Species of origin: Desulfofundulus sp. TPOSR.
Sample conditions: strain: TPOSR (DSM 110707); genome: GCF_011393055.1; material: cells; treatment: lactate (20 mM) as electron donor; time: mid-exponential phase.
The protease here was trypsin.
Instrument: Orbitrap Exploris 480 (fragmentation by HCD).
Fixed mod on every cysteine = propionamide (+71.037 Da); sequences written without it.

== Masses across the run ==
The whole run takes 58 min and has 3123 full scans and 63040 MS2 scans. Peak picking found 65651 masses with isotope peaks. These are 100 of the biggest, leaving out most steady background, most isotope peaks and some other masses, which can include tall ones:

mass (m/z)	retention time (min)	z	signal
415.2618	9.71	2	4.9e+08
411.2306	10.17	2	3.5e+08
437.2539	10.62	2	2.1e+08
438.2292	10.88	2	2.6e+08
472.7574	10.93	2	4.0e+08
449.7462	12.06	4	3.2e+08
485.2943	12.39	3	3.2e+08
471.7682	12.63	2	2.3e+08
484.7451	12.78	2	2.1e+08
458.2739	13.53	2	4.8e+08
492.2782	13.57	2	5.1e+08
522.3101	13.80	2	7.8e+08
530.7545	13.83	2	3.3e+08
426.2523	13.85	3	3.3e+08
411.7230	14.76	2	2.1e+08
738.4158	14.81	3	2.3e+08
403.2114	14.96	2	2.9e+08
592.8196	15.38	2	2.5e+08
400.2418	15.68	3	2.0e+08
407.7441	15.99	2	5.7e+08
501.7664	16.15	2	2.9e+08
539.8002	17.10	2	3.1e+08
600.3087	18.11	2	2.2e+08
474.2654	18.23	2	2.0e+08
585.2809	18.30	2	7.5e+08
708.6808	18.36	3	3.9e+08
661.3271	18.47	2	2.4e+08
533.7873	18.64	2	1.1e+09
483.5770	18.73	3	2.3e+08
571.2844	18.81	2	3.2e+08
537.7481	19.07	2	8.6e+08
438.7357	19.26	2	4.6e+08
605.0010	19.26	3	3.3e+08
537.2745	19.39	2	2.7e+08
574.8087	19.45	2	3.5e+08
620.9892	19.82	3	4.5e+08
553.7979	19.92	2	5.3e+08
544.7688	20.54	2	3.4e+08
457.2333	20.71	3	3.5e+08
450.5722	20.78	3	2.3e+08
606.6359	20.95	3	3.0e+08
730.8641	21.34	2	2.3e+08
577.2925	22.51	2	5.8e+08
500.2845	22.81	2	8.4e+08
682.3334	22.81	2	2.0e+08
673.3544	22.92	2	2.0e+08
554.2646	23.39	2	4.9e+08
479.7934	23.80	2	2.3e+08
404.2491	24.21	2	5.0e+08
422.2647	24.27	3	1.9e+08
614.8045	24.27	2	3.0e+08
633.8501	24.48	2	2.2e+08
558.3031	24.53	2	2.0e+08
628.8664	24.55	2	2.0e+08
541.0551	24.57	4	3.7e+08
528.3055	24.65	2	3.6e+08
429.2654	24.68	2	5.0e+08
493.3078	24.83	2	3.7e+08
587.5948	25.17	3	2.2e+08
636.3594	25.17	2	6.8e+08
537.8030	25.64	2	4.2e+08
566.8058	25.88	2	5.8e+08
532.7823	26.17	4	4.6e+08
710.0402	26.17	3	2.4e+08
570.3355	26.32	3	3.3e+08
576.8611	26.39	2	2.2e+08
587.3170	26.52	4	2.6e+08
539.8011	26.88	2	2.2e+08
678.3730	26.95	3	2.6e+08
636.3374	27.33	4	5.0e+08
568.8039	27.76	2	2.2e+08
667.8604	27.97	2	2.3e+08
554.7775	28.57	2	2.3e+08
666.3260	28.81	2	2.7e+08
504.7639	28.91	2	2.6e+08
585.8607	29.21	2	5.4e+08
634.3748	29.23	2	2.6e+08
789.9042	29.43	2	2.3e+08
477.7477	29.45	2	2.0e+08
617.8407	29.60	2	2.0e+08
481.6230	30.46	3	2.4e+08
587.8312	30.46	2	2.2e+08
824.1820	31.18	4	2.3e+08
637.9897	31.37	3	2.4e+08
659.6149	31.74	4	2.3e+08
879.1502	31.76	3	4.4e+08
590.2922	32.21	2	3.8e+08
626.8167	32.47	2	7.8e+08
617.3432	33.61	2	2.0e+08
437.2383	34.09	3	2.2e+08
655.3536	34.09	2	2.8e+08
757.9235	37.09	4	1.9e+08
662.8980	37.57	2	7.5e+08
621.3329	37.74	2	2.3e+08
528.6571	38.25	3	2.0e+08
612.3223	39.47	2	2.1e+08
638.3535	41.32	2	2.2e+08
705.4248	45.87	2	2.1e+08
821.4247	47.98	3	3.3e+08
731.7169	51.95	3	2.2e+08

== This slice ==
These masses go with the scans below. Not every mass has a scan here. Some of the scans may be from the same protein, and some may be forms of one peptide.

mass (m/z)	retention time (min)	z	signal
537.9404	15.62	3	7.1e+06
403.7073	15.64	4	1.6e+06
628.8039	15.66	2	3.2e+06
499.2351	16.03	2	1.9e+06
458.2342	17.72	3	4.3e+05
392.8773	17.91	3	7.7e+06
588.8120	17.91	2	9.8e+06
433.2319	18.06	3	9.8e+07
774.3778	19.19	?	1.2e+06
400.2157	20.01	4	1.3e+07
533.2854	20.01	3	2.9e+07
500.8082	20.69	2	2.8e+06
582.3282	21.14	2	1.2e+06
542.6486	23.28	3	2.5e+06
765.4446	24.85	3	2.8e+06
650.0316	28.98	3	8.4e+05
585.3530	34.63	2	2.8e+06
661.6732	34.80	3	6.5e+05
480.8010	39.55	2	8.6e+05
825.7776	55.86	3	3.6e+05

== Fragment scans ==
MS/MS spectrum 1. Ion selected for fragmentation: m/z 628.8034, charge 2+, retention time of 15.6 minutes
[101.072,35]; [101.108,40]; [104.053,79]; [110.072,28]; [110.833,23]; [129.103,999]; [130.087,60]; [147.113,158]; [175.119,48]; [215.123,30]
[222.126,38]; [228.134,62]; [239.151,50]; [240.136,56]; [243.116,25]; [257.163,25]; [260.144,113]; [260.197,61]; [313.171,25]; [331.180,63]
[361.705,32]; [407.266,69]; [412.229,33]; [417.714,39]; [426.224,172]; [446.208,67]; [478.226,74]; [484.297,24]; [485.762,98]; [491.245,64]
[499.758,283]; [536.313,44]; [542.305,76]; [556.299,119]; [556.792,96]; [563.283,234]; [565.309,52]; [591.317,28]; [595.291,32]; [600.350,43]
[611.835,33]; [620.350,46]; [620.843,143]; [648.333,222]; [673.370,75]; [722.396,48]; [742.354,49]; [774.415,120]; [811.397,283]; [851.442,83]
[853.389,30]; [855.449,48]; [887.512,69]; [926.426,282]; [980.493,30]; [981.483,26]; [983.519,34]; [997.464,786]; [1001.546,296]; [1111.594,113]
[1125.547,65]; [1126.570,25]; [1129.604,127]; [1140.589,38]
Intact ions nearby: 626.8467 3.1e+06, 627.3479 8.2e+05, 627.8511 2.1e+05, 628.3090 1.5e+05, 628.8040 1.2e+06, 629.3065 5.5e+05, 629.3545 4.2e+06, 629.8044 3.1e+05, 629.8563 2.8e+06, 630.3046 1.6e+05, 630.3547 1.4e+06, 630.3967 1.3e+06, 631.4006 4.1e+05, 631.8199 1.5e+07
Peak annotations:
| m/z | ion |
|---|---|
| 175.119 | y1 +R |
| 478.226 | y4 +SSE |
| 591.317 | y5 +L |
| 648.333 | y6 +G |
| 811.397 | y7 +Y |
| 926.426 | y8 +D |
| 997.464 | y9 +A |
| 1125.547 | y10 +K |
| 563.283 | y10²⁺ |
| 260.144 | b2 +MK |
| 331.180 | b3 +A |
| 446.208 | b4 +D |
| 243.116 | b2-NH3 |
| 313.171 | b3-H2O |
| 101.108 | imm. K |
| 104.053 | imm. M |
Candidates, best first:
  MKADYGLSSER | confident, 99%
From: Homing endonuclease LAGLIDADG domain-containing protein (SAMN02745219_00802, A0A1M6D2X2, Desulfofundulus thermosubterraneus)

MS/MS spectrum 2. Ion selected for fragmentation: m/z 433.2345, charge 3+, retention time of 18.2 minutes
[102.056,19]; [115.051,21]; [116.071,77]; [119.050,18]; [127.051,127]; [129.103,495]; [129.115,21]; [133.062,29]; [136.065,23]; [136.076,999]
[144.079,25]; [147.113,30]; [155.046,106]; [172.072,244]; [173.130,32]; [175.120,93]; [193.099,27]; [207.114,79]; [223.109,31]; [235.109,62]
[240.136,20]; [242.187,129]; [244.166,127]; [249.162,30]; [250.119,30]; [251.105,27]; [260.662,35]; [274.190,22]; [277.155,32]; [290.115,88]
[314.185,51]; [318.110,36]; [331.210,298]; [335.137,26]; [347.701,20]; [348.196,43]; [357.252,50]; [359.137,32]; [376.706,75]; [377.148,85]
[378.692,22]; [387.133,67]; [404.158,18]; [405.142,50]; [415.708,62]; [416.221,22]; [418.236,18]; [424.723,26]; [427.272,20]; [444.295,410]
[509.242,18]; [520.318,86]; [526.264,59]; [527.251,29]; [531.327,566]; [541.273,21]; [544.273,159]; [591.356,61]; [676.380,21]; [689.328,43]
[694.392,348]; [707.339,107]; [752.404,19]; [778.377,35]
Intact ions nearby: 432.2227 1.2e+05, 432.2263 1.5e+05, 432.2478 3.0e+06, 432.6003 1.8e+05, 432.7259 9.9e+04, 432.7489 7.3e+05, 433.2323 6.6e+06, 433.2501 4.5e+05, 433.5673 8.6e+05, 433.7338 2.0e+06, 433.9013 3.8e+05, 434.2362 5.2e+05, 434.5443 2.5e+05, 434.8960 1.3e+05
Peak annotations:
| m/z | ion |
|---|---|
| 116.071 | y1 +P |
| 244.166 | y2 +K |
| 357.252 | y3 +I |
| 520.318 | y4 +Y |
| 260.662 | y4²⁺ |
| 591.356 | y5 +A |
| 544.273 | b5 |
| 707.339 | b6 +Y |
| 778.377 | b7 +A |
| 240.136 | b2-NH3 |
| 526.264 | b5-H2O |
| 527.251 | b5-NH3 |
| 689.328 | b6-H2O |
| 348.196 | int(AYI) |
| 102.056 | imm. E |
| 136.076 | imm. Y |
Candidates, best first:
  KQTEGYAYIKP | confident, 99%
From: Uncharacterized protein (SAMN02745219_02731, A0A1M6JXW8, Desulfofundulus thermosubterraneus)

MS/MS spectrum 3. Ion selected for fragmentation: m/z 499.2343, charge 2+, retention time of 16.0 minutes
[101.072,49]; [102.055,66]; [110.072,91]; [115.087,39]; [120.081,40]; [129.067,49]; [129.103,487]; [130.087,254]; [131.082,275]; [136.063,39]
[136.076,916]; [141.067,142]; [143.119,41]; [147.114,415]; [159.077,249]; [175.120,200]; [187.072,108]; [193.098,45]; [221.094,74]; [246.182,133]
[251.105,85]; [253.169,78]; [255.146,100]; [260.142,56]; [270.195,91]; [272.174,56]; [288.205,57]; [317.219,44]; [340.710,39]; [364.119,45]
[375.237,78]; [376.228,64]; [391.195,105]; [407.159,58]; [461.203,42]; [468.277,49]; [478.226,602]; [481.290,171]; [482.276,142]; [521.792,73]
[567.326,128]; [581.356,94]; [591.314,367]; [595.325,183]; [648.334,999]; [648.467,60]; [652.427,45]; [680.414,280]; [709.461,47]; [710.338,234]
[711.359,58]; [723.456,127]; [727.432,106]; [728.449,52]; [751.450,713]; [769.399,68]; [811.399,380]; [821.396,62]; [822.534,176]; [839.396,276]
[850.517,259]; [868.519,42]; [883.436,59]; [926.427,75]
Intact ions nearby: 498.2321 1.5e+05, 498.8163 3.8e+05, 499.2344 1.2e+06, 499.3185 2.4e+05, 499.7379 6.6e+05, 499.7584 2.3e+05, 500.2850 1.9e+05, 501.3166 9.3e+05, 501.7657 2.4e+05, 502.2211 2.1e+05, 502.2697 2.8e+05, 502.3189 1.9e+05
Relative to scan 1, the neutral mass is about 259.14 Da lighter. Recurring here: scan 1's y1, y4, y5, y6, y7 and y8. Shifted by that mass: that scan's b4 to 187.072 (b2 here).
Peak annotations:
| m/z | ion |
|---|---|
| 175.120 | y1 +R |
| 391.195 | y3 +SE |
| 478.226 | y4 +S |
| 591.314 | y5 +L |
| 648.334 | y6 +G |
| 811.399 | y7 +Y |
| 926.427 | y8 +D |
| 187.072 | b2 +AD |
| 407.159 | b4 +YG |
| 461.203 | y4-NH3 |
| 159.077 | a2 |
| 102.055 | imm. E |
| 136.076 | imm. Y |
Candidates, best first:
  ADYGLSSER | confident, 99%
From: Homing endonuclease LAGLIDADG domain-containing protein (SAMN02745219_00802, A0A1M6D2X2, Desulfofundulus thermosubterraneus)
Apparently also in the isolation window: LRPEALAVK (2+), giving y1 147.114, y2 246.182, b2 270.195, y3 317.219, b5 567.326, b6 680.414, b7 751.450, b8 850.517

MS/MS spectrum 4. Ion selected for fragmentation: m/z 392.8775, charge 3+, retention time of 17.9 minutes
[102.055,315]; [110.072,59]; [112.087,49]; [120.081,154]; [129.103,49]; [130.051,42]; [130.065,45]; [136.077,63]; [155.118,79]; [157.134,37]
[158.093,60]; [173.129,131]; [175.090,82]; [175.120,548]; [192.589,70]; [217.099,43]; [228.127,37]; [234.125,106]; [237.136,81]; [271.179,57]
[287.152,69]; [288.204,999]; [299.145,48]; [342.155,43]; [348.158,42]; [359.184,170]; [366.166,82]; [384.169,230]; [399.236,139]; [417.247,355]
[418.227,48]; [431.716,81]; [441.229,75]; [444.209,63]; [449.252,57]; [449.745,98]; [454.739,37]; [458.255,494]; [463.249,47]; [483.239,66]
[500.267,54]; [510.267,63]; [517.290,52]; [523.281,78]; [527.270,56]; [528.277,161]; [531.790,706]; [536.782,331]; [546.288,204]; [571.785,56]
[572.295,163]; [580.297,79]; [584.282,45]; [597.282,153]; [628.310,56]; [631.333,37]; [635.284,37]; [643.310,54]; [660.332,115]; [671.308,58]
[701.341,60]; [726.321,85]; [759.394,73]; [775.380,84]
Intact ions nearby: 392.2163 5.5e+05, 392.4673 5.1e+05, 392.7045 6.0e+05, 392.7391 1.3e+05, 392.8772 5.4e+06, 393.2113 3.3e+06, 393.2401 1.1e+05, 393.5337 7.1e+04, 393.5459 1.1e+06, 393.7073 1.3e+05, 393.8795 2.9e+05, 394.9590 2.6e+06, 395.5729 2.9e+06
Peak annotations:
| m/z | ion |
|---|---|
| 175.120 | y1 +R |
| 288.204 | y2 +I |
| 417.247 | y3 +E |
| 546.288 | y4 +E |
| 660.332 | y5 +N |
| 458.255 | y7²⁺ +RV |
| 531.790 | y8²⁺ +F |
| 517.290 | b4 |
| 631.333 | b5 +N |
| 158.093 | y1-NH3 |
| 271.179 | y2-NH3 |
| 399.236 | y3-H2O |
| 528.277 | y4-H2O |
| 643.310 | y5-NH3 |
| 449.252 | y7-H2O²⁺ |
| 449.745 | y7-NH3²⁺ |
| 523.281 | y8-NH3²⁺ |
| 500.267 | b4-NH3 |
| 234.125 | a2 |
| 102.055 | imm. E |
| 112.087 | imm. R-NH3 |
| 120.081 | imm. F |
Candidates, best first:
  NFRVNEEIR | confident, 99%
From: Translation initiation factor IF-3 (infC, A0A1M6F777, Desulfofundulus thermosubterraneus)

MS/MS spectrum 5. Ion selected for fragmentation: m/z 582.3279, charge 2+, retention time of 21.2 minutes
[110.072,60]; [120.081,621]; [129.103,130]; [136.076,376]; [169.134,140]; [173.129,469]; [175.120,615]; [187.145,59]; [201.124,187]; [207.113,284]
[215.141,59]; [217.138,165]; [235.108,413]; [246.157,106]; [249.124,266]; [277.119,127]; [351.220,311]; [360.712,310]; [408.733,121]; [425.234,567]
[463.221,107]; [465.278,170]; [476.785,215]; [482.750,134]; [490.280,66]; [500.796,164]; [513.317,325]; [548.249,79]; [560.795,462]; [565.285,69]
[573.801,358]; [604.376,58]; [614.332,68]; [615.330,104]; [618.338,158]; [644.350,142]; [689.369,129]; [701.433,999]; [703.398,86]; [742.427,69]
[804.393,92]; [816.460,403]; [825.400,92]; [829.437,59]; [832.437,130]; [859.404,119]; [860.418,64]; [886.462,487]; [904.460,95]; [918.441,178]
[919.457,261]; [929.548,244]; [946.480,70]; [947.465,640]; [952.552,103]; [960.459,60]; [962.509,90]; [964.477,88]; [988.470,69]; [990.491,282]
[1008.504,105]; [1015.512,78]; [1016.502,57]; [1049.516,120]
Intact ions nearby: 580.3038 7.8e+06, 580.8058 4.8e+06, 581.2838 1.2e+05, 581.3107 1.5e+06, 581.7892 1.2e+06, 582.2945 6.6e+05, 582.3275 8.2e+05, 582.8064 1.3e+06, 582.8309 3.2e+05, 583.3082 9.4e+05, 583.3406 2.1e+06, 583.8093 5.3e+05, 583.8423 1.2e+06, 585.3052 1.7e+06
Peak annotations:
| m/z | ion |
|---|---|
| 175.120 | y1 +R |
| 604.376 | y5 |
| 701.433 | y6 +P |
| 351.220 | y6²⁺ |
| 816.460 | y7 +D |
| 408.733 | y7²⁺ |
| 929.548 | y8 +I |
| 465.278 | y8²⁺ |
| 500.796 | y9²⁺ +A |
| 235.108 | b2 +YA |
| 463.221 | b4 +ID |
| 207.113 | a2 |
| 136.076 | imm. Y |
Candidates, best first:
  YAIDPSKITR | confident, 99%
From: dTDP-glucose 4,6-dehydratase (SAMN02745219_01296, A0A1M6EVK8, Desulfofundulus thermosubterraneus)

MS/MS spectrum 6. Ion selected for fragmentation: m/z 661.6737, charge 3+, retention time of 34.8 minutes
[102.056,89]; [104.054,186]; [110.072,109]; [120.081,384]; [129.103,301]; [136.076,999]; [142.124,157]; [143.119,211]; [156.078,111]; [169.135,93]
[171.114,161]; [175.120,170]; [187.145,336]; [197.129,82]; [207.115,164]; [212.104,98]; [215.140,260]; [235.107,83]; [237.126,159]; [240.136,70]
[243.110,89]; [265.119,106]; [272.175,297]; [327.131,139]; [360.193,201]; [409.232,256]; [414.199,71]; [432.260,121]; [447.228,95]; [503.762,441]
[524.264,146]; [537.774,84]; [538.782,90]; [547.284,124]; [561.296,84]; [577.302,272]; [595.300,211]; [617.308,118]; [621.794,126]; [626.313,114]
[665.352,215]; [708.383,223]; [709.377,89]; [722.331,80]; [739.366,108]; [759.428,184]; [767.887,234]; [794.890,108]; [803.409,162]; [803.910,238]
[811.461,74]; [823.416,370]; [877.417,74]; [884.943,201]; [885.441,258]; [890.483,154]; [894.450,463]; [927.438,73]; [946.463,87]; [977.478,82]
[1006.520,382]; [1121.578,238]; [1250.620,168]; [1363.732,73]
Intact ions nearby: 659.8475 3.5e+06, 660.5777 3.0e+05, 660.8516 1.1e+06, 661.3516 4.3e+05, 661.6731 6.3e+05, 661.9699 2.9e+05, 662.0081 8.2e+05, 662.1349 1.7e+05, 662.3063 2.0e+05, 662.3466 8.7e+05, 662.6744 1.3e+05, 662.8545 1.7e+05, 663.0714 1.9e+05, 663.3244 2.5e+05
Peak annotations:
| m/z | ion |
|---|---|
| 175.120 | y1 +R |
| 272.175 | y2 +P |
| 409.232 | y3 +H |
| 524.264 | y4 +D |
| 595.300 | y5 +A |
| 708.383 | y6 +L |
| 823.416 | y7 +D |
| 894.450 | y8 +A |
| 1121.578 | y10 +NL |
| 561.296 | y10²⁺ |
| 1250.620 | y11 +E |
| 767.887 | y14²⁺ +GNL |
| 803.409 | y15²⁺ +A |
| 884.943 | y16²⁺ +Y |
| 215.140 | b2 +LT |
| 877.417 | y8-NH3 |
| 617.308 | y11-NH3²⁺ |
| 794.890 | y15-NH3²⁺ |
| 197.129 | b2-H2O |
| 360.193 | b3-H2O |
| 187.145 | a2 |
| 207.115 | int(YA-CO) |
| 235.107 | int(YA) |
| 237.126 | int(TY-CO) |
| 243.110 | int(AGN) |
| 265.119 | int(TY) |
| 414.199 | int(GNLE) |
| 102.056 | imm. E |
| 110.072 | imm. H |
| 136.076 | imm. Y |
| 803.910 | y15²⁺ iso1 |
| 885.441 | y16²⁺ iso1 |
Candidates, best first:
  LTYAGNLENLADLADHPR | confident, 99%
From: dTDP-glucose 4,6-dehydratase (SAMN02745219_01296, A0A1M6EVK8, Desulfofundulus thermosubterraneus)

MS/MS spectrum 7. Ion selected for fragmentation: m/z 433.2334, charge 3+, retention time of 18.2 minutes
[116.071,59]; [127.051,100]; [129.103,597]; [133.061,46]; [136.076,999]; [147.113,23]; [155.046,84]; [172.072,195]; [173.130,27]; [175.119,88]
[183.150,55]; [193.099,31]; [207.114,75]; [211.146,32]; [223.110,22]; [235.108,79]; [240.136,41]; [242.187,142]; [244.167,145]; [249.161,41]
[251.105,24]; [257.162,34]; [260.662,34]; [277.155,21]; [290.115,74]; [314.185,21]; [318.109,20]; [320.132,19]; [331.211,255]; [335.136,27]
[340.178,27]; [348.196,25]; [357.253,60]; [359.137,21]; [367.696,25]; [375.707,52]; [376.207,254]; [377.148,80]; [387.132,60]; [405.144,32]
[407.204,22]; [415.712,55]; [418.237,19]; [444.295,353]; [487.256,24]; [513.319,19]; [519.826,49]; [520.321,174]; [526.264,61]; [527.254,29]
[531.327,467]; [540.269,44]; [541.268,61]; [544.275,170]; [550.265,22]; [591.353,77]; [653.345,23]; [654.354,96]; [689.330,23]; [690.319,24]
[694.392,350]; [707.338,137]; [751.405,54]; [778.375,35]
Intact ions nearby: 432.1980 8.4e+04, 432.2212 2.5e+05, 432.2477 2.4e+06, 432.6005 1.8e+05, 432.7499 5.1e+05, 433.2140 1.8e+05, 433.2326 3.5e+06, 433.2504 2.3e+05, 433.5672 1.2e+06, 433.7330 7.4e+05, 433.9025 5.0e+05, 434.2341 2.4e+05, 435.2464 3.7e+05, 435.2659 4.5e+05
Same precursor as scan 2 and at about the same time. The peaks in common include that scan's b6, b7, y1, y2, y3, y4, y4²⁺ and y5.
Peak annotations:
| m/z | ion |
|---|---|
| 116.071 | y1 +P |
| 244.167 | y2 +K |
| 357.253 | y3 +I |
| 520.321 | y4 +Y |
| 260.662 | y4²⁺ |
| 591.353 | y5 +A |
| 257.162 | b2 +KQ |
| 487.256 | b4 +TE |
| 544.275 | b5 +G |
| 707.338 | b6 +Y |
| 778.375 | b7 +A |
| 240.136 | b2-NH3 |
| 526.264 | b5-H2O |
| 527.254 | b5-NH3 |
| 689.330 | b6-H2O |
| 690.319 | b6-NH3 |
| 348.196 | int(AYI) |
| 136.076 | imm. Y |
Candidates, best first:
  KQTEGYAYIKP | confident, 99%
From: Uncharacterized protein (SAMN02745219_02731, A0A1M6JXW8, Desulfofundulus thermosubterraneus)

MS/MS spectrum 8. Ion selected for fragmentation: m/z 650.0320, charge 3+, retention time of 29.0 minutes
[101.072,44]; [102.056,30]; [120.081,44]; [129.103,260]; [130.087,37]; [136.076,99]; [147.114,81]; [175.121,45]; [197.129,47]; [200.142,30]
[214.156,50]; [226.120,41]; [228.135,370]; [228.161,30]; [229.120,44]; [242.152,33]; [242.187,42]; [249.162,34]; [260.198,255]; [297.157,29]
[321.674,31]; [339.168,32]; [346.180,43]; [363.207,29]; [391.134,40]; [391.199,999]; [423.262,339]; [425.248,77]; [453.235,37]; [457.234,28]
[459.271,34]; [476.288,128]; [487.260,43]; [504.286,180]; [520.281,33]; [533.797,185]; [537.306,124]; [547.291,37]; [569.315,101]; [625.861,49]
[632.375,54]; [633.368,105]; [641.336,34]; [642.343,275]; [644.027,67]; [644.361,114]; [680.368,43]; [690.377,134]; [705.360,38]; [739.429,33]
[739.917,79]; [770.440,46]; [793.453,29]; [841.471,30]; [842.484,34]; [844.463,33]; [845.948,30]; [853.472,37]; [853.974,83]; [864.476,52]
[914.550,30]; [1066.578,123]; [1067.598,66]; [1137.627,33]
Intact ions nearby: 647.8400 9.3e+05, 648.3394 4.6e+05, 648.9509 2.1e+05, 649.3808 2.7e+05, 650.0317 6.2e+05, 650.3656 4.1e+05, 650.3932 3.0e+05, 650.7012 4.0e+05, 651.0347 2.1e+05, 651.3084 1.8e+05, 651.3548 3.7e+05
Peak annotations:
| m/z | ion |
|---|---|
| 175.121 | y1 +R |
| 642.343 | y5 |
| 321.674 | y5²⁺ |
| 770.440 | y6 +K |
| 841.471 | y7 +A |
| 1066.578 | y9 +PQ |
| 533.797 | y9²⁺ |
| 1137.627 | y10 +A |
| 569.315 | y10²⁺ |
| 625.861 | y11²⁺ +I |
| 690.377 | y12²⁺ +E |
| 739.917 | y13²⁺ +V |
| 853.974 | y15²⁺ +DL |
| 242.152 | b2 +QL |
| 339.168 | b3-H2O |
| 453.235 | b4-NH3 |
| 680.368 | b6-H2O |
| 793.453 | b7-H2O |
| 864.476 | b8-H2O |
| 101.072 | a1 |
| 214.156 | a2 |
| 644.027 | precursor-H2O³⁺ |
| 644.361 | precursor-NH3³⁺ |
| 297.157 | int(APQ) |
| 457.234 | int(DLVE) |
| 102.056 | imm. E |
Candidates, best first:
  QLDLVEIAPQAKPPVCR | confident, 99%
From: Translation initiation factor IF-3 (infC, A0A1M6F777, Desulfofundulus thermosubterraneus)

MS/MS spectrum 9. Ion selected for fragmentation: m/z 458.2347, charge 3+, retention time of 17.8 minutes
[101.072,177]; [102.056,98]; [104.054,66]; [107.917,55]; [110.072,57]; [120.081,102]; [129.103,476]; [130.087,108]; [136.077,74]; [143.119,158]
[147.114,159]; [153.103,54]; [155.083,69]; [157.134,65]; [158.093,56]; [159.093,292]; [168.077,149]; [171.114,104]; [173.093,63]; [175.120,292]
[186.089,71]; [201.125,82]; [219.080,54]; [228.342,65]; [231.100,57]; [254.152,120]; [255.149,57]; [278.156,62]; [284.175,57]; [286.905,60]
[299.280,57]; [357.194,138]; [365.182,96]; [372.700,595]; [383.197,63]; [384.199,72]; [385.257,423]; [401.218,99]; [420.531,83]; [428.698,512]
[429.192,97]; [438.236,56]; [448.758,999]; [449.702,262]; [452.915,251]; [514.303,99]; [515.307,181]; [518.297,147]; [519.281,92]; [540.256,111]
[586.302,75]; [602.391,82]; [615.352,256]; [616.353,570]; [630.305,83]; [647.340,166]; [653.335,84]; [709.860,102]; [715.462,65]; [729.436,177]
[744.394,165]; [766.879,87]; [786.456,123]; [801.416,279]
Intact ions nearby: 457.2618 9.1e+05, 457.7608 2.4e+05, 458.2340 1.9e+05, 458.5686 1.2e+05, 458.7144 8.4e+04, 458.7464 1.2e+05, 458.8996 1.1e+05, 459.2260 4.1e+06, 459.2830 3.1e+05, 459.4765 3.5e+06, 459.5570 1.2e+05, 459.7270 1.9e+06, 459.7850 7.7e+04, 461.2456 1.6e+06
Peak annotations: none
Candidates, best first: no confident match

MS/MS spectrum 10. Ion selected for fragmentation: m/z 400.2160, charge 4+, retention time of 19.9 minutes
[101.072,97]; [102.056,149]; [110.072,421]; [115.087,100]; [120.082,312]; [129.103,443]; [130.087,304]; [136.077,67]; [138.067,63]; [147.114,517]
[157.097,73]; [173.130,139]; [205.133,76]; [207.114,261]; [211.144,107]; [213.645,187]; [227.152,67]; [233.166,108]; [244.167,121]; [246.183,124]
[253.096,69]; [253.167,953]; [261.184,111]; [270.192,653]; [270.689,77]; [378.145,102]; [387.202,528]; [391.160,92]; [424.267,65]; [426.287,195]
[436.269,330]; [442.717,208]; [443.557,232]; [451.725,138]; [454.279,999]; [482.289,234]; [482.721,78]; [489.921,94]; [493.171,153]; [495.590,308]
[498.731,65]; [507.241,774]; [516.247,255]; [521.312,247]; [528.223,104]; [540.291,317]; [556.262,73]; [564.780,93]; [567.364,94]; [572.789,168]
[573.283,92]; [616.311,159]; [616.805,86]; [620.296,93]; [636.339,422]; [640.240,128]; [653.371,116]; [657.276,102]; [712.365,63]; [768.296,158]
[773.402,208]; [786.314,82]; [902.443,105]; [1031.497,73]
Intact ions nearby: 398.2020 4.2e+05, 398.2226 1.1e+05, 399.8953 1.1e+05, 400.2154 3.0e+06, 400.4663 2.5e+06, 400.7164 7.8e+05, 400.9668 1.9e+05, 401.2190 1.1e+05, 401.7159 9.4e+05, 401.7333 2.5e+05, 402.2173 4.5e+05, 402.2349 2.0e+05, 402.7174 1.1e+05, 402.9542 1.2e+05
Peak annotations:
| m/z | ion |
|---|---|
| 147.114 | y1 +K |
| 246.183 | y2 +V |
| 521.312 | y4 +FQ |
| 636.339 | y5 +D |
| 773.402 | y6 +H |
| 387.202 | y6²⁺ |
| 902.443 | y7 +E |
| 451.725 | y7²⁺ |
| 1031.497 | y8 +E |
| 516.247 | y8²⁺ |
| 572.789 | y9²⁺ +I |
| 616.311 | y10²⁺ +S |
| 443.557 | y11³⁺ +P |
| 495.590 | y12³⁺ +R |
| 270.192 | b2 +LR |
| 454.279 | b4 +PS |
| 567.364 | b5 +I |
| 129.103 | y1-H2O |
| 130.087 | y1-NH3 |
| 442.717 | y7-H2O²⁺ |
| 507.241 | y8-H2O²⁺ |
| 253.167 | b2-NH3 |
| 436.269 | b4-H2O |
| 426.287 | a4 |
| 253.096 | int(HD) |
| 528.223 | int(HDFQ) |
| 556.262 | int(PSIEE) |
| 101.072 | imm. Q |
| 102.056 | imm. E |
| 110.072 | imm. H |
| 120.082 | imm. F |
Candidates, best first:
  LRPSIEEHDFQVK | confident, 99%
From: Translation initiation factor IF-3 (infC, A0A1M6F777, Desulfofundulus thermosubterraneus)

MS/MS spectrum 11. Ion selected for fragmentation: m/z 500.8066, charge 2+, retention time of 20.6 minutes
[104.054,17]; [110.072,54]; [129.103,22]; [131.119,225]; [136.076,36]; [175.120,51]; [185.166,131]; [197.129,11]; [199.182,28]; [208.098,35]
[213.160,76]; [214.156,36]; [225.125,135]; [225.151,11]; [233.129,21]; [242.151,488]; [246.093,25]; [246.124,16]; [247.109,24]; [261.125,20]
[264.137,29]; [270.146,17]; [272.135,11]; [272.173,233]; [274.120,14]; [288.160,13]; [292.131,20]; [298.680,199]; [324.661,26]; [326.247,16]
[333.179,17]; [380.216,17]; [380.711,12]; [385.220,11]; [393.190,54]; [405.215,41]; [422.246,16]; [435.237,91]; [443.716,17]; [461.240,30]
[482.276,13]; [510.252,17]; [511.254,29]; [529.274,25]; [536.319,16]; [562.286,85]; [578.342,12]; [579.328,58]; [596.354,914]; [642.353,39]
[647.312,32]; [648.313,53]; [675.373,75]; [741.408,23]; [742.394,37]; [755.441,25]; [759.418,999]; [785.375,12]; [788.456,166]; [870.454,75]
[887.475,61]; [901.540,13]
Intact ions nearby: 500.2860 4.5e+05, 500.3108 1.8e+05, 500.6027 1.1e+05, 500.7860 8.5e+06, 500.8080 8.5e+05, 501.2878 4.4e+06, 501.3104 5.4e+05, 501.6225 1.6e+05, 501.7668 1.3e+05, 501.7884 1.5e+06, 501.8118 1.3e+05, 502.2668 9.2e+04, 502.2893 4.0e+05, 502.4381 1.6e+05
Peak annotations:
| m/z | ion |
|---|---|
| 333.179 | y3 +GEK |
| 461.240 | y5 +GA |
| 562.286 | y6 +T |
| 675.373 | y7 +I |
| 788.456 | y8 +I |
| 901.540 | y9 +I |
| 213.160 | b2 +VI |
| 326.247 | b3 +I |
| 129.103 | y1-H2O |
| 185.166 | a2 |
Candidates, best first:
  VIIITGAGEK | probable, 90%
From: short-chain-enoyl-CoA hydratase (GFC01_17410, A0A6N7IWQ9, Desulfofundulus thermobenzoicus)
Apparently also in the isolation window: IQYPPNIR (2+), giving y1 175.120, b2 242.151, b3 405.215, y5 596.354, y6 759.418, y7 887.475

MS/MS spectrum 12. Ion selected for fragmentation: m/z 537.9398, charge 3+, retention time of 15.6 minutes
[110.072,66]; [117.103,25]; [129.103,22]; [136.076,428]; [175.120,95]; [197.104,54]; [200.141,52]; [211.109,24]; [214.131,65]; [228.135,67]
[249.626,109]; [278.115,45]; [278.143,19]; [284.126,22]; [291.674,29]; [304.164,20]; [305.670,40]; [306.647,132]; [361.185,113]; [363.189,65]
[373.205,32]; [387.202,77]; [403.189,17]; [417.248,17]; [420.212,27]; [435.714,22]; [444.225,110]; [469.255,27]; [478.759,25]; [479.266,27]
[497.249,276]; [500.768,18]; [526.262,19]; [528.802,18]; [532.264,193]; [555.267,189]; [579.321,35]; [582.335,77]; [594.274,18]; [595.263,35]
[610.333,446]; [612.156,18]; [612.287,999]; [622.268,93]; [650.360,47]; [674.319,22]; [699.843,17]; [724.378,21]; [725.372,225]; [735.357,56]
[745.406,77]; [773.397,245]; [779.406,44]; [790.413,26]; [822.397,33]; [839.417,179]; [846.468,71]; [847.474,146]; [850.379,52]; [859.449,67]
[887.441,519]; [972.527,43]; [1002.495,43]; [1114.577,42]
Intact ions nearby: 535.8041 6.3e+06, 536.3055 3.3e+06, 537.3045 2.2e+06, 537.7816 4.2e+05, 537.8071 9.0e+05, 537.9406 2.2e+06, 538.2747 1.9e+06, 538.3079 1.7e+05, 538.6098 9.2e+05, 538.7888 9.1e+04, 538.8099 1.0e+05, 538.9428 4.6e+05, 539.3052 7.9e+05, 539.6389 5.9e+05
Peak annotations:
| m/z | ion |
|---|---|
| 175.120 | y1 +R |
| 304.164 | y2 +E |
| 361.185 | y3 +G |
| 249.626 | y4²⁺ +H |
| 555.267 | y5 +G |
| 612.287 | y6 +G |
| 306.647 | y6²⁺ |
| 725.372 | y7 +I |
| 363.189 | y7²⁺ |
| 839.417 | y8 +N |
| 420.212 | y8²⁺ |
| 1002.495 | y9 +Y |
| 228.135 | b2 +(ac)-GK |
| 610.333 | b6 |
| 305.670 | b6²⁺ |
| 773.397 | b7 +Y |
| 387.202 | b7²⁺ |
| 887.441 | b8 +N |
| 444.225 | b8²⁺ |
| 500.768 | b9²⁺ +I |
| 1114.577 | b11 +GG |
| 594.274 | y6-H2O |
| 595.263 | y6-NH3 |
| 822.397 | y8-NH3 |
| 211.109 | b2-NH3 |
| 435.714 | b8-NH3²⁺ |
| 200.141 | a2 |
| 532.264 | precursor-NH3³⁺ |
| 278.115 | int(YN) |
| 284.126 | int(PGE) |
| 110.072 | imm. H |
| 136.076 | imm. Y |
Candidates, best first:
  (ac)-GKPGEVYNIGGHGER | possible, 60%
  GK(ac)PGEVYNIGGHGER | unlikely, 30%
From: dTDP-glucose 4,6-dehydratase (SAMN02745219_01296, A0A1M6EVK8, Desulfofundulus thermosubterraneus)

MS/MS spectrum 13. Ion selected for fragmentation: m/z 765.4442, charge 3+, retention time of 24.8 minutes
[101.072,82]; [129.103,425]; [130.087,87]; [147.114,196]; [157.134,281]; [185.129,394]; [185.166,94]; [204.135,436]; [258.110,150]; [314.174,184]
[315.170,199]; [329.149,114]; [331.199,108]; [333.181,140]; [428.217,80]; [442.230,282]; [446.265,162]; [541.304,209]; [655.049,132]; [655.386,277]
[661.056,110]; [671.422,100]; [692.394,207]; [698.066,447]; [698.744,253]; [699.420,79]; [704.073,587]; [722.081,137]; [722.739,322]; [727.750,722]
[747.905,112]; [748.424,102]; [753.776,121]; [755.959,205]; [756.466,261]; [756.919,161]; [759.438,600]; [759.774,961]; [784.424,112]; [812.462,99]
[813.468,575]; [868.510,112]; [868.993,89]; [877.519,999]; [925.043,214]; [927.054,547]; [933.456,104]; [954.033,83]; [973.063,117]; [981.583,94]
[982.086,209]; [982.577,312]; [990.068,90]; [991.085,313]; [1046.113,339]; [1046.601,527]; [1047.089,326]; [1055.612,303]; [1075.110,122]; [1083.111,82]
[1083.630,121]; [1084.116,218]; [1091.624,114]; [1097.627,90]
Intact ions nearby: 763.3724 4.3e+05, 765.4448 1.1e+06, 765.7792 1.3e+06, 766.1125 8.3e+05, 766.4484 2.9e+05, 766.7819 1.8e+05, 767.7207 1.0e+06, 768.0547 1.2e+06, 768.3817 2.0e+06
Peak annotations:
| m/z | ion |
|---|---|
| 147.114 | y1 +K |
| 204.135 | y2 +G |
| 333.181 | y3 +E |
| 446.265 | y4 +L |
| 671.422 | y6 +PK |
| 699.420 | y12²⁺ |
| 755.959 | y13²⁺ +L |
| 813.468 | y14²⁺ +D |
| 877.519 | y15²⁺ +K |
| 927.054 | y16²⁺ +V |
| 991.085 | y17²⁺ +Q |
| 661.056 | y17³⁺ |
| 1055.612 | y18²⁺ +E |
| 704.073 | y18³⁺ |
| 727.750 | y19³⁺ +A |
| 185.129 | b2 +LA |
| 314.174 | b3 +E |
| 442.230 | b4 +Q |
| 541.304 | b5 +V |
| 784.424 | b7 +KD |
| 1097.627 | b10 +LSI |
| 748.424 | b13²⁺ +IER |
| 812.462 | b14²⁺ +Q |
| 925.043 | b16²⁺ +PK |
| 981.583 | b17²⁺ +L |
| 1046.113 | b18²⁺ +E |
| 129.103 | y1-H2O |
| 130.087 | y1-NH3 |
| 315.170 | y3-H2O |
| 868.510 | y15-H2O²⁺ |
| 868.993 | y15-NH3²⁺ |
| 982.086 | y17-H2O²⁺ |
| 982.577 | y17-NH3²⁺ |
| 1046.601 | y18-H2O²⁺ |
| 1047.089 | y18-NH3²⁺ |
| 973.063 | b17-NH3²⁺ |
| 157.134 | a2 |
| 759.438 | precursor-H2O³⁺ |
| 759.774 | precursor-NH3³⁺ |
| 258.110 | int(EQ) |
| 329.149 | int(AEQ) |
| 428.217 | int(AEQV) |
| 101.072 | imm. Q |
| 756.466 | y13²⁺ iso1 |
Candidates, best first:
  LAEQVKDLSIIERQPKLEGK | confident, 99%
From: Translation initiation factor IF-3 (infC, A0A1M6F777, Desulfofundulus thermosubterraneus)

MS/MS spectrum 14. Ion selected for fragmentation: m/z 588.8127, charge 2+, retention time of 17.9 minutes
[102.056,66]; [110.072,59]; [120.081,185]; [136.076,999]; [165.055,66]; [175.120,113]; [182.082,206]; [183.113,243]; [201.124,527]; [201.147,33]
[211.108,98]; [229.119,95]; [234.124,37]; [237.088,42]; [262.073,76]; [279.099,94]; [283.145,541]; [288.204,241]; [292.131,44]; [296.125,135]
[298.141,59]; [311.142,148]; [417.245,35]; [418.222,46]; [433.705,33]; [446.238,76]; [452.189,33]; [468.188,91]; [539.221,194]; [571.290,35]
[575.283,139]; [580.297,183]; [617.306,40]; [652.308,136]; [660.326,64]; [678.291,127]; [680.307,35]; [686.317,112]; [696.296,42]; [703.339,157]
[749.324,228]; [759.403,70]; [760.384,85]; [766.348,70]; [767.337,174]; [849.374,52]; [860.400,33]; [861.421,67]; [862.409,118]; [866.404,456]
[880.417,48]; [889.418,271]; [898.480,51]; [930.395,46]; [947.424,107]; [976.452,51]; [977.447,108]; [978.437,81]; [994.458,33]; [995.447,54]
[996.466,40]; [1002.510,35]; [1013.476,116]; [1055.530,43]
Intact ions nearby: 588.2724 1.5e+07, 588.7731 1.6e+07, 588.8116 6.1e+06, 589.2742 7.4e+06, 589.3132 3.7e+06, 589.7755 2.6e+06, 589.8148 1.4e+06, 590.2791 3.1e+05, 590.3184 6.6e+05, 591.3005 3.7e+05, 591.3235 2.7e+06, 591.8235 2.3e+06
Same neutral mass as scan 4, at another charge and at about the same time. Recurring here: that scan's y1, y2, y3 and y5.
Peak annotations:
| m/z | ion |
|---|---|
| 175.120 | y1 +R |
| 288.204 | y2 +I |
| 417.245 | y3 +E |
| 660.326 | y5 +NE |
| 759.403 | y6 +V |
| 418.222 | b3 +NFR |
| 760.384 | b6 +VNE |
| 889.418 | b7 +E |
| 1002.510 | b8 +I |
| 898.480 | y7-NH3 |
| 234.124 | a2 |
| 861.421 | a7 |
| 580.297 | precursor-NH3²⁺ |
| 102.056 | imm. E |
| 120.081 | imm. F |
Candidates, best first:
  NFRVNEEIR | probable, 95%
From: Translation initiation factor IF-3 (infC, A0A1M6F777, Desulfofundulus thermosubterraneus)
Apparently also in the isolation window: EVSDQHAINY (2+), giving y1 182.082, b2 229.119, y2 296.125, y5 617.306, b6 696.296, b7 767.337, b8 880.417, y8 947.424, b9 994.458

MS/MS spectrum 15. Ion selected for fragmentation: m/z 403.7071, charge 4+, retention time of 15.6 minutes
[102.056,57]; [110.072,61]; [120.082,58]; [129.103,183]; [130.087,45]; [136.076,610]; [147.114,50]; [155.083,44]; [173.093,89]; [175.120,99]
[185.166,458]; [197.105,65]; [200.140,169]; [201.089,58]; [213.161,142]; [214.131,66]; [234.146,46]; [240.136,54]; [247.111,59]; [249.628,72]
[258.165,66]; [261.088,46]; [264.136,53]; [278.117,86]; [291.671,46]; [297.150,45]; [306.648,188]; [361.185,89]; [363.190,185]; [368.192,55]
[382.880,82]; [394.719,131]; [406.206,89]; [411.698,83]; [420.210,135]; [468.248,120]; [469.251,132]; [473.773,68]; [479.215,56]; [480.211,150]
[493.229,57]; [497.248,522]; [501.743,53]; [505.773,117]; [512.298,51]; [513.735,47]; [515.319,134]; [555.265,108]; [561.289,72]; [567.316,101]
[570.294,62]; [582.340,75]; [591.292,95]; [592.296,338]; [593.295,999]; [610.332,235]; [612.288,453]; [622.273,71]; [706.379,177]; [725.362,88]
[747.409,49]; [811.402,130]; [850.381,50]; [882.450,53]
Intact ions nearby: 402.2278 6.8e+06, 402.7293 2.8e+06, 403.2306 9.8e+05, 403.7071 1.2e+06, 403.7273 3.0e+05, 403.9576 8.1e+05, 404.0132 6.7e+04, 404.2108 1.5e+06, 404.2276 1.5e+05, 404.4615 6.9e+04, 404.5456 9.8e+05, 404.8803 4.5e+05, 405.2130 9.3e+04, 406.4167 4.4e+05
Peak annotations:
| m/z | ion |
|---|---|
| 175.120 | y1 +R |
| 361.185 | y3 +GE |
| 249.628 | y4²⁺ +H |
| 555.265 | y5 +G |
| 612.288 | y6 +G |
| 306.648 | y6²⁺ |
| 363.190 | y7²⁺ +I |
| 420.210 | y8²⁺ +N |
| 501.743 | y9²⁺ +Y |
| 411.698 | y8-NH3²⁺ |
| 493.229 | y9-NH3²⁺ |
| 593.295 | b6-NH3 |
| 297.150 | b6-NH3²⁺ |
| 200.140 | a2 |
| 155.083 | int(PG) |
| 278.117 | int(YN) |
| 102.056 | imm. E |
| 110.072 | imm. H |
| 136.076 | imm. Y |
Candidates, best first:
  GK(ac)PGEVYNIGGHGER | likely, 80%
  (ac)-GKPGEVYNIGGHGER | unlikely, 10%
From: dTDP-glucose 4,6-dehydratase (SAMN02745219_01296, A0A1M6EVK8, Desulfofundulus thermosubterraneus)

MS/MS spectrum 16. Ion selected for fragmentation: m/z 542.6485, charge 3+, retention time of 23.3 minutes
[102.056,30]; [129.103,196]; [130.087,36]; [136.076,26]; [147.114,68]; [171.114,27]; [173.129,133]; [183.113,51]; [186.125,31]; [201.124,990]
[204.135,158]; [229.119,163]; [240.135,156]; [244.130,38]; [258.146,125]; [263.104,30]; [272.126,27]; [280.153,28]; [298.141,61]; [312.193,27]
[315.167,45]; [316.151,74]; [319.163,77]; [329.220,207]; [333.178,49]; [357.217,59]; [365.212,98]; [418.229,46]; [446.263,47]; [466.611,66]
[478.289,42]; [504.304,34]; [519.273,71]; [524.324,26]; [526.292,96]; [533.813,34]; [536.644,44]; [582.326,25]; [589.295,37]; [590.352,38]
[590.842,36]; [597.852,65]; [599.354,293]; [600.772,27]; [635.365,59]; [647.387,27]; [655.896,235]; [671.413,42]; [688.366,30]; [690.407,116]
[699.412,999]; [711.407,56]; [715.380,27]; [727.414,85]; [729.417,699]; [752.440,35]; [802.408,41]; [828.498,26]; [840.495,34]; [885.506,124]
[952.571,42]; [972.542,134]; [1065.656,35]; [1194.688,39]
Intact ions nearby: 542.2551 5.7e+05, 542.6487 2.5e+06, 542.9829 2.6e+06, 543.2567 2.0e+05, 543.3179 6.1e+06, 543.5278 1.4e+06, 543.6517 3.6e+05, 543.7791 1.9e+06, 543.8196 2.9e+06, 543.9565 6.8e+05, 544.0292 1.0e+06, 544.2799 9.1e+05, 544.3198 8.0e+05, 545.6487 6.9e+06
Against scan 13, this peptide measures about 668.39 Da lighter. Shared peaks include scan 13's y1, y2, y3, y4, y6 and y12²⁺. Moved by the same mass, divided by the ion's charge: that scan's b16²⁺ to 590.842 (b10²⁺ here), b17²⁺ to 647.387 (b11²⁺ here).
Peak annotations:
| m/z | ion |
|---|---|
| 147.114 | y1 +K |
| 204.135 | y2 +G |
| 333.178 | y3 +E |
| 446.263 | y4 +L |
| 671.413 | y6 +PK |
| 478.289 | y8²⁺ +RQ |
| 599.354 | y10²⁺ +IE |
| 655.896 | y11²⁺ +I |
| 699.412 | y12²⁺ +S |
| 466.611 | y12³⁺ |
| 504.304 | y13³⁺ +L |
| 229.119 | b2 +DL |
| 316.151 | b3 +S |
| 590.842 | b10²⁺ |
| 647.387 | b11²⁺ +L |
| 129.103 | y1-H2O |
| 130.087 | y1-NH3 |
| 186.125 | y2-H2O |
| 315.167 | y3-H2O |
| 590.352 | y10-H2O²⁺ |
| 690.407 | y12-H2O²⁺ |
| 298.141 | b3-H2O |
| 582.326 | b10-NH3²⁺ |
| 201.124 | a2 |
| 536.644 | precursor-H2O³⁺ |
| 102.056 | imm. E |
Candidates, best first:
  DLSIIERQPKLEGK | confident, 99%
From: Translation initiation factor IF-3 (infC, A0A1M6F777, Desulfofundulus thermosubterraneus)

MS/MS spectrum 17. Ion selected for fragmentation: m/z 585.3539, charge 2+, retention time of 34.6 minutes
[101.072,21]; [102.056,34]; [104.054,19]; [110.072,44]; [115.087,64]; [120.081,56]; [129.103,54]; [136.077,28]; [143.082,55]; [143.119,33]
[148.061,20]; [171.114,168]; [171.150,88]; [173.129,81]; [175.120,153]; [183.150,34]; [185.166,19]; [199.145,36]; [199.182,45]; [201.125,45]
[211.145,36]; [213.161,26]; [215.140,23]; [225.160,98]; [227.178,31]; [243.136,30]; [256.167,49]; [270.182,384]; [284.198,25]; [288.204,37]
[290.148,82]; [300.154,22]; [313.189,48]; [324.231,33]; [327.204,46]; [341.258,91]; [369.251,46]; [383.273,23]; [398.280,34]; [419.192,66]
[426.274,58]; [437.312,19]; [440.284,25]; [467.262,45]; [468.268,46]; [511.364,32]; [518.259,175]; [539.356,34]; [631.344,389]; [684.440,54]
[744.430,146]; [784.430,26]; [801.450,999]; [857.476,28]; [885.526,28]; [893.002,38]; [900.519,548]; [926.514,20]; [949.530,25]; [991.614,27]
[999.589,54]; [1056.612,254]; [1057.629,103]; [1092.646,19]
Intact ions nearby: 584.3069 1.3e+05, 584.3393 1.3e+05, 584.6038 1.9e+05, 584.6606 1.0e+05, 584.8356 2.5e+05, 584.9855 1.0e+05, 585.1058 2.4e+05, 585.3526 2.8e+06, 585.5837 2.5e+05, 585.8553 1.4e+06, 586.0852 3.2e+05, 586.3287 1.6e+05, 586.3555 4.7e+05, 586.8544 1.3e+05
Peak annotations:
| m/z | ion |
|---|---|
| 175.120 | y1 +R |
| 290.148 | y2 +D |
| 419.192 | y3 +E |
| 518.259 | y4 +V |
| 631.344 | y5 +L |
| 744.430 | y6 +I |
| 801.450 | y7 +G |
| 900.519 | y8 +V |
| 999.589 | y9 +V |
| 1056.612 | y10 +G |
| 171.114 | b2 +IG |
| 270.182 | b3 +V |
| 369.251 | b4 +V |
| 426.274 | b5 +G |
| 539.356 | b6 +I |
| 784.430 | y7-NH3 |
| 143.119 | a2 |
| 341.258 | a4 |
| 398.280 | a5 |
| 511.364 | a6 |
| 171.150 | int(VV-CO) |
| 185.166 | int(LV-CO) |
| 199.145 | int(VV) |
| 199.182 | int(IL-CO) |
| 213.161 | int(LV) |
| 227.178 | int(IL) |
| 256.167 | int(GVV) |
| 284.198 | int(GIL) |
| 313.189 | int(GVVG) |
| 102.056 | imm. E |
Candidates, best first:
  IGVVGILVEDR | confident, 99%
From: Putative iron-only hydrogenase system regulator (SAMN02745219_02202, A0A1M6I577, Desulfofundulus thermosubterraneus)

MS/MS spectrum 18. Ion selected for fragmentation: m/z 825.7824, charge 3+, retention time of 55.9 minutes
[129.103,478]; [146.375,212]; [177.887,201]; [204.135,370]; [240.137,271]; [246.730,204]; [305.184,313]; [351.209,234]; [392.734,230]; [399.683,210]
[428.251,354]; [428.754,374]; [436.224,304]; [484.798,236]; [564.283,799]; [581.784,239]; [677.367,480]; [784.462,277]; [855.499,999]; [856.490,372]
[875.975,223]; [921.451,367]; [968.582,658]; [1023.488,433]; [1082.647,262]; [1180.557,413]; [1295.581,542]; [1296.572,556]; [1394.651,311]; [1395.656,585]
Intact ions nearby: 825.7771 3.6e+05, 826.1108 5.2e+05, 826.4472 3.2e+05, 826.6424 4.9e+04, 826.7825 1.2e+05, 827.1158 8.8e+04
Peak annotations:
| m/z | ion |
|---|---|
| 204.135 | y2 +GK |
| 305.184 | y3 +T |
| 436.224 | y4 +M |
| 564.283 | y6 +GA |
| 677.367 | y7 +I |
| 1180.557 | y12 |
| 1295.581 | y13 +D |
| 1394.651 | y14 +V |
| 784.462 | b7 |
| 392.734 | b7²⁺ |
| 855.499 | b8 +A |
| 428.251 | b8²⁺ |
| 968.582 | b9 +L |
| 484.798 | b9²⁺ |
| 129.103 | y1-H2O |
| 240.137 | b2-H2O |
| 428.754 | b8²⁺ iso1 |
Candidates, best first:
  EKNLSVIALIVDGTTDEIGAMTGK | probable, 90%
From: Putative iron-only hydrogenase system regulator (SAMN02745219_02202, A0A1M6I577, Desulfofundulus thermosubterraneus)

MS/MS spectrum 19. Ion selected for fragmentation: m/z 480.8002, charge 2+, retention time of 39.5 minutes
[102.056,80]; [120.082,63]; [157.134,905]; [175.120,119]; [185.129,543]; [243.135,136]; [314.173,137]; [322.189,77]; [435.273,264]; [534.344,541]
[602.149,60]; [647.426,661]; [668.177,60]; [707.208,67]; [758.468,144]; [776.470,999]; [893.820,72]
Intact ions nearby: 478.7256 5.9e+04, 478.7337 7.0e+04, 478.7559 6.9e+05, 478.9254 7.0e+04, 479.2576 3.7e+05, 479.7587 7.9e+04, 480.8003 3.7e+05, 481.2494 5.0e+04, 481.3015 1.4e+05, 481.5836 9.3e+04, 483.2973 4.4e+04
Peak annotations:
| m/z | ion |
|---|---|
| 175.120 | y1 +R |
| 322.189 | y2 +F |
| 435.273 | y3 +L |
| 534.344 | y4 +V |
| 647.426 | y5 +L |
| 776.470 | y6 +E |
| 185.129 | b2 +AL |
| 314.173 | b3 +E |
| 157.134 | a2 |
| 243.135 | int(LE) |
| 102.056 | imm. E |
| 120.082 | imm. F |
Candidates, best first:
  ALELVLFR | confident, 99%
From: dTDP-glucose 4,6-dehydratase (SAMN02745219_01296, A0A1M6EVK8, Desulfofundulus thermosubterraneus)

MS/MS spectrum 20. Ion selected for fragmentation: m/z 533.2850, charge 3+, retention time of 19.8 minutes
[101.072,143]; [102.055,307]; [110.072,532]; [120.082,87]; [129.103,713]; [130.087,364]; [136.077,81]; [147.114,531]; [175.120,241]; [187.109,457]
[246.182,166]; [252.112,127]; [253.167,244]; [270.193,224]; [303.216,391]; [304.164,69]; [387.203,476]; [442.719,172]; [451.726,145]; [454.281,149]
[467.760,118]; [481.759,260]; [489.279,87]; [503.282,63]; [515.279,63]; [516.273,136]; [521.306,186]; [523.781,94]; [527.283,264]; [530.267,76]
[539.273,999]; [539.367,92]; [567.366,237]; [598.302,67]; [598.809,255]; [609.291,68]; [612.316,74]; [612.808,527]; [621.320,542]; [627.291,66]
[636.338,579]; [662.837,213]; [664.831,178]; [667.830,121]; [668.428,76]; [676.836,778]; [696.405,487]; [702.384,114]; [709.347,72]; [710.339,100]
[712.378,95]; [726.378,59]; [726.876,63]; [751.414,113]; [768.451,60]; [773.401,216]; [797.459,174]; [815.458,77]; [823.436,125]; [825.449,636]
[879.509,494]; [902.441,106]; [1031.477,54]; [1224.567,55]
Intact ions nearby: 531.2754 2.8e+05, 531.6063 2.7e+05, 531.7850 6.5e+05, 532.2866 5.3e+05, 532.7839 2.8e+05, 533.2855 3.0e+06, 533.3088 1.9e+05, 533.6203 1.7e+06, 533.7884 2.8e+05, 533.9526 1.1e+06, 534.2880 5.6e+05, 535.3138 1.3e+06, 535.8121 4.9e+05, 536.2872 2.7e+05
The same neutral mass as scan 10, at another charge and at about the same time. Shared peaks include scan 10's y2, y4, y5, y6, y6²⁺, y7, y7²⁺ and y8.
Peak annotations:
| m/z | ion |
|---|---|
| 147.114 | y1 +K |
| 246.182 | y2 +V |
| 521.306 | y4 +FQ |
| 636.338 | y5 +D |
| 773.401 | y6 +H |
| 387.203 | y6²⁺ |
| 902.441 | y7 +E |
| 451.726 | y7²⁺ |
| 1031.477 | y8 +E |
| 664.831 | y11²⁺ +PSI |
| 270.193 | b2 +LR |
| 454.281 | b4 +PS |
| 567.366 | b5 +I |
| 696.405 | b6 +E |
| 825.449 | b7 +E |
| 481.759 | b8²⁺ +H |
| 539.273 | b9²⁺ +D |
| 612.808 | b10²⁺ +F |
| 676.836 | b11²⁺ +Q |
| 726.378 | b12²⁺ +V |
| 129.103 | y1-H2O |
| 130.087 | y1-NH3 |
| 442.719 | y7-H2O²⁺ |
| 253.167 | b2-NH3 |
| 175.120 | b3-H2O²⁺ |
| 530.267 | b9-H2O²⁺ |
| 667.830 | b11-H2O²⁺ |
| 539.367 | a5 |
| 797.459 | a7 |
| 527.283 | precursor-H2O³⁺ |
| 101.072 | imm. Q |
| 102.055 | imm. E |
| 110.072 | imm. H |
| 120.082 | imm. F |
| 726.876 | b12²⁺ iso1 |
Candidates, best first:
  LRPSIEEHDFQVK | confident, 99%
From: Translation initiation factor IF-3 (infC, A0A1M6F777, Desulfofundulus thermosubterraneus)

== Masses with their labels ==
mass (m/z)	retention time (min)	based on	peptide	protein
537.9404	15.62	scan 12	(ac)-GKPGEVYNIGGHGER (site uncertain)	dTDP-glucose 4,6-dehydratase (A0A1M6EVK8)
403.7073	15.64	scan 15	GK(ac)PGEVYNIGGHGER (site uncertain)	dTDP-glucose 4,6-dehydratase (A0A1M6EVK8)
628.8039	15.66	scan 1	MKADYGLSSER	Homing endonuclease LAGLIDADG domain-containing protein (A0A1M6D2X2)
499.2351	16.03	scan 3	ADYGLSSER	Homing endonuclease LAGLIDADG domain-containing protein (A0A1M6D2X2)
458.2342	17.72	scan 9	no label	-
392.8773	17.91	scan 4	NFRVNEEIR	infC
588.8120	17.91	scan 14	NFRVNEEIR	infC
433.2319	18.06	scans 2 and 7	KQTEGYAYIKP	Uncharacterized protein (A0A1M6JXW8)
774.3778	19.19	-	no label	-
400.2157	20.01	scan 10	LRPSIEEHDFQVK	infC
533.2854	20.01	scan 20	LRPSIEEHDFQVK	infC
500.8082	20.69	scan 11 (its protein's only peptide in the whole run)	VIIITGAGEK	short-chain-enoyl-CoA hydratase (A0A6N7IWQ9) (rests on one peptide)
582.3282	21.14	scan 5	YAIDPSKITR	dTDP-glucose 4,6-dehydratase (A0A1M6EVK8)
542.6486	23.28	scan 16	DLSIIERQPKLEGK	infC
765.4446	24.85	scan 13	LAEQVKDLSIIERQPKLEGK	infC
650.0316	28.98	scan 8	QLDLVEIAPQAKPPVCR	infC
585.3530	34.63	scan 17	IGVVGILVEDR	Putative iron-only hydrogenase system regulator (A0A1M6I577)
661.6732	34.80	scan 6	LTYAGNLENLADLADHPR	dTDP-glucose 4,6-dehydratase (A0A1M6EVK8)
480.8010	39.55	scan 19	ALELVLFR	dTDP-glucose 4,6-dehydratase (A0A1M6EVK8)
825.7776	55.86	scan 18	EKNLSVIALIVDGTTDEIGAMTGK	Putative iron-only hydrogenase system regulator (A0A1M6I577)

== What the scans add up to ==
- Scans 1 and 3: 2 peptides of Homing endonuclease LAGLIDADG domain-containing protein (SAMN02745219_00802, A0A1M6D2X2, Desulfofundulus thermosubterraneus). These scans cover residues 99-109 of its 151 residues.
- Scans 4, 8, 10, 13, 14, 16 and 20: 5 peptides of Translation initiation factor IF-3 (infC, A0A1M6F777, Desulfofundulus thermosubterraneus). These scans cover residues 18-26, 56-72, 104-116 and 154-173 of its 204 residues.
- Scans 5, 6, 12, 15 and 19: 4 peptides of dTDP-glucose 4,6-dehydratase (SAMN02745219_01296, A0A1M6EVK8, Desulfofundulus thermosubterraneus). These scans cover residues 35-52, 238-260 and 293-302 of its 351 residues.
- Scans 17 and 18: 2 peptides of Putative iron-only hydrogenase system regulator (SAMN02745219_02202, A0A1M6I577, Desulfofundulus thermosubterraneus). These scans cover residues 5-15 and 43-66 of its 83 residues.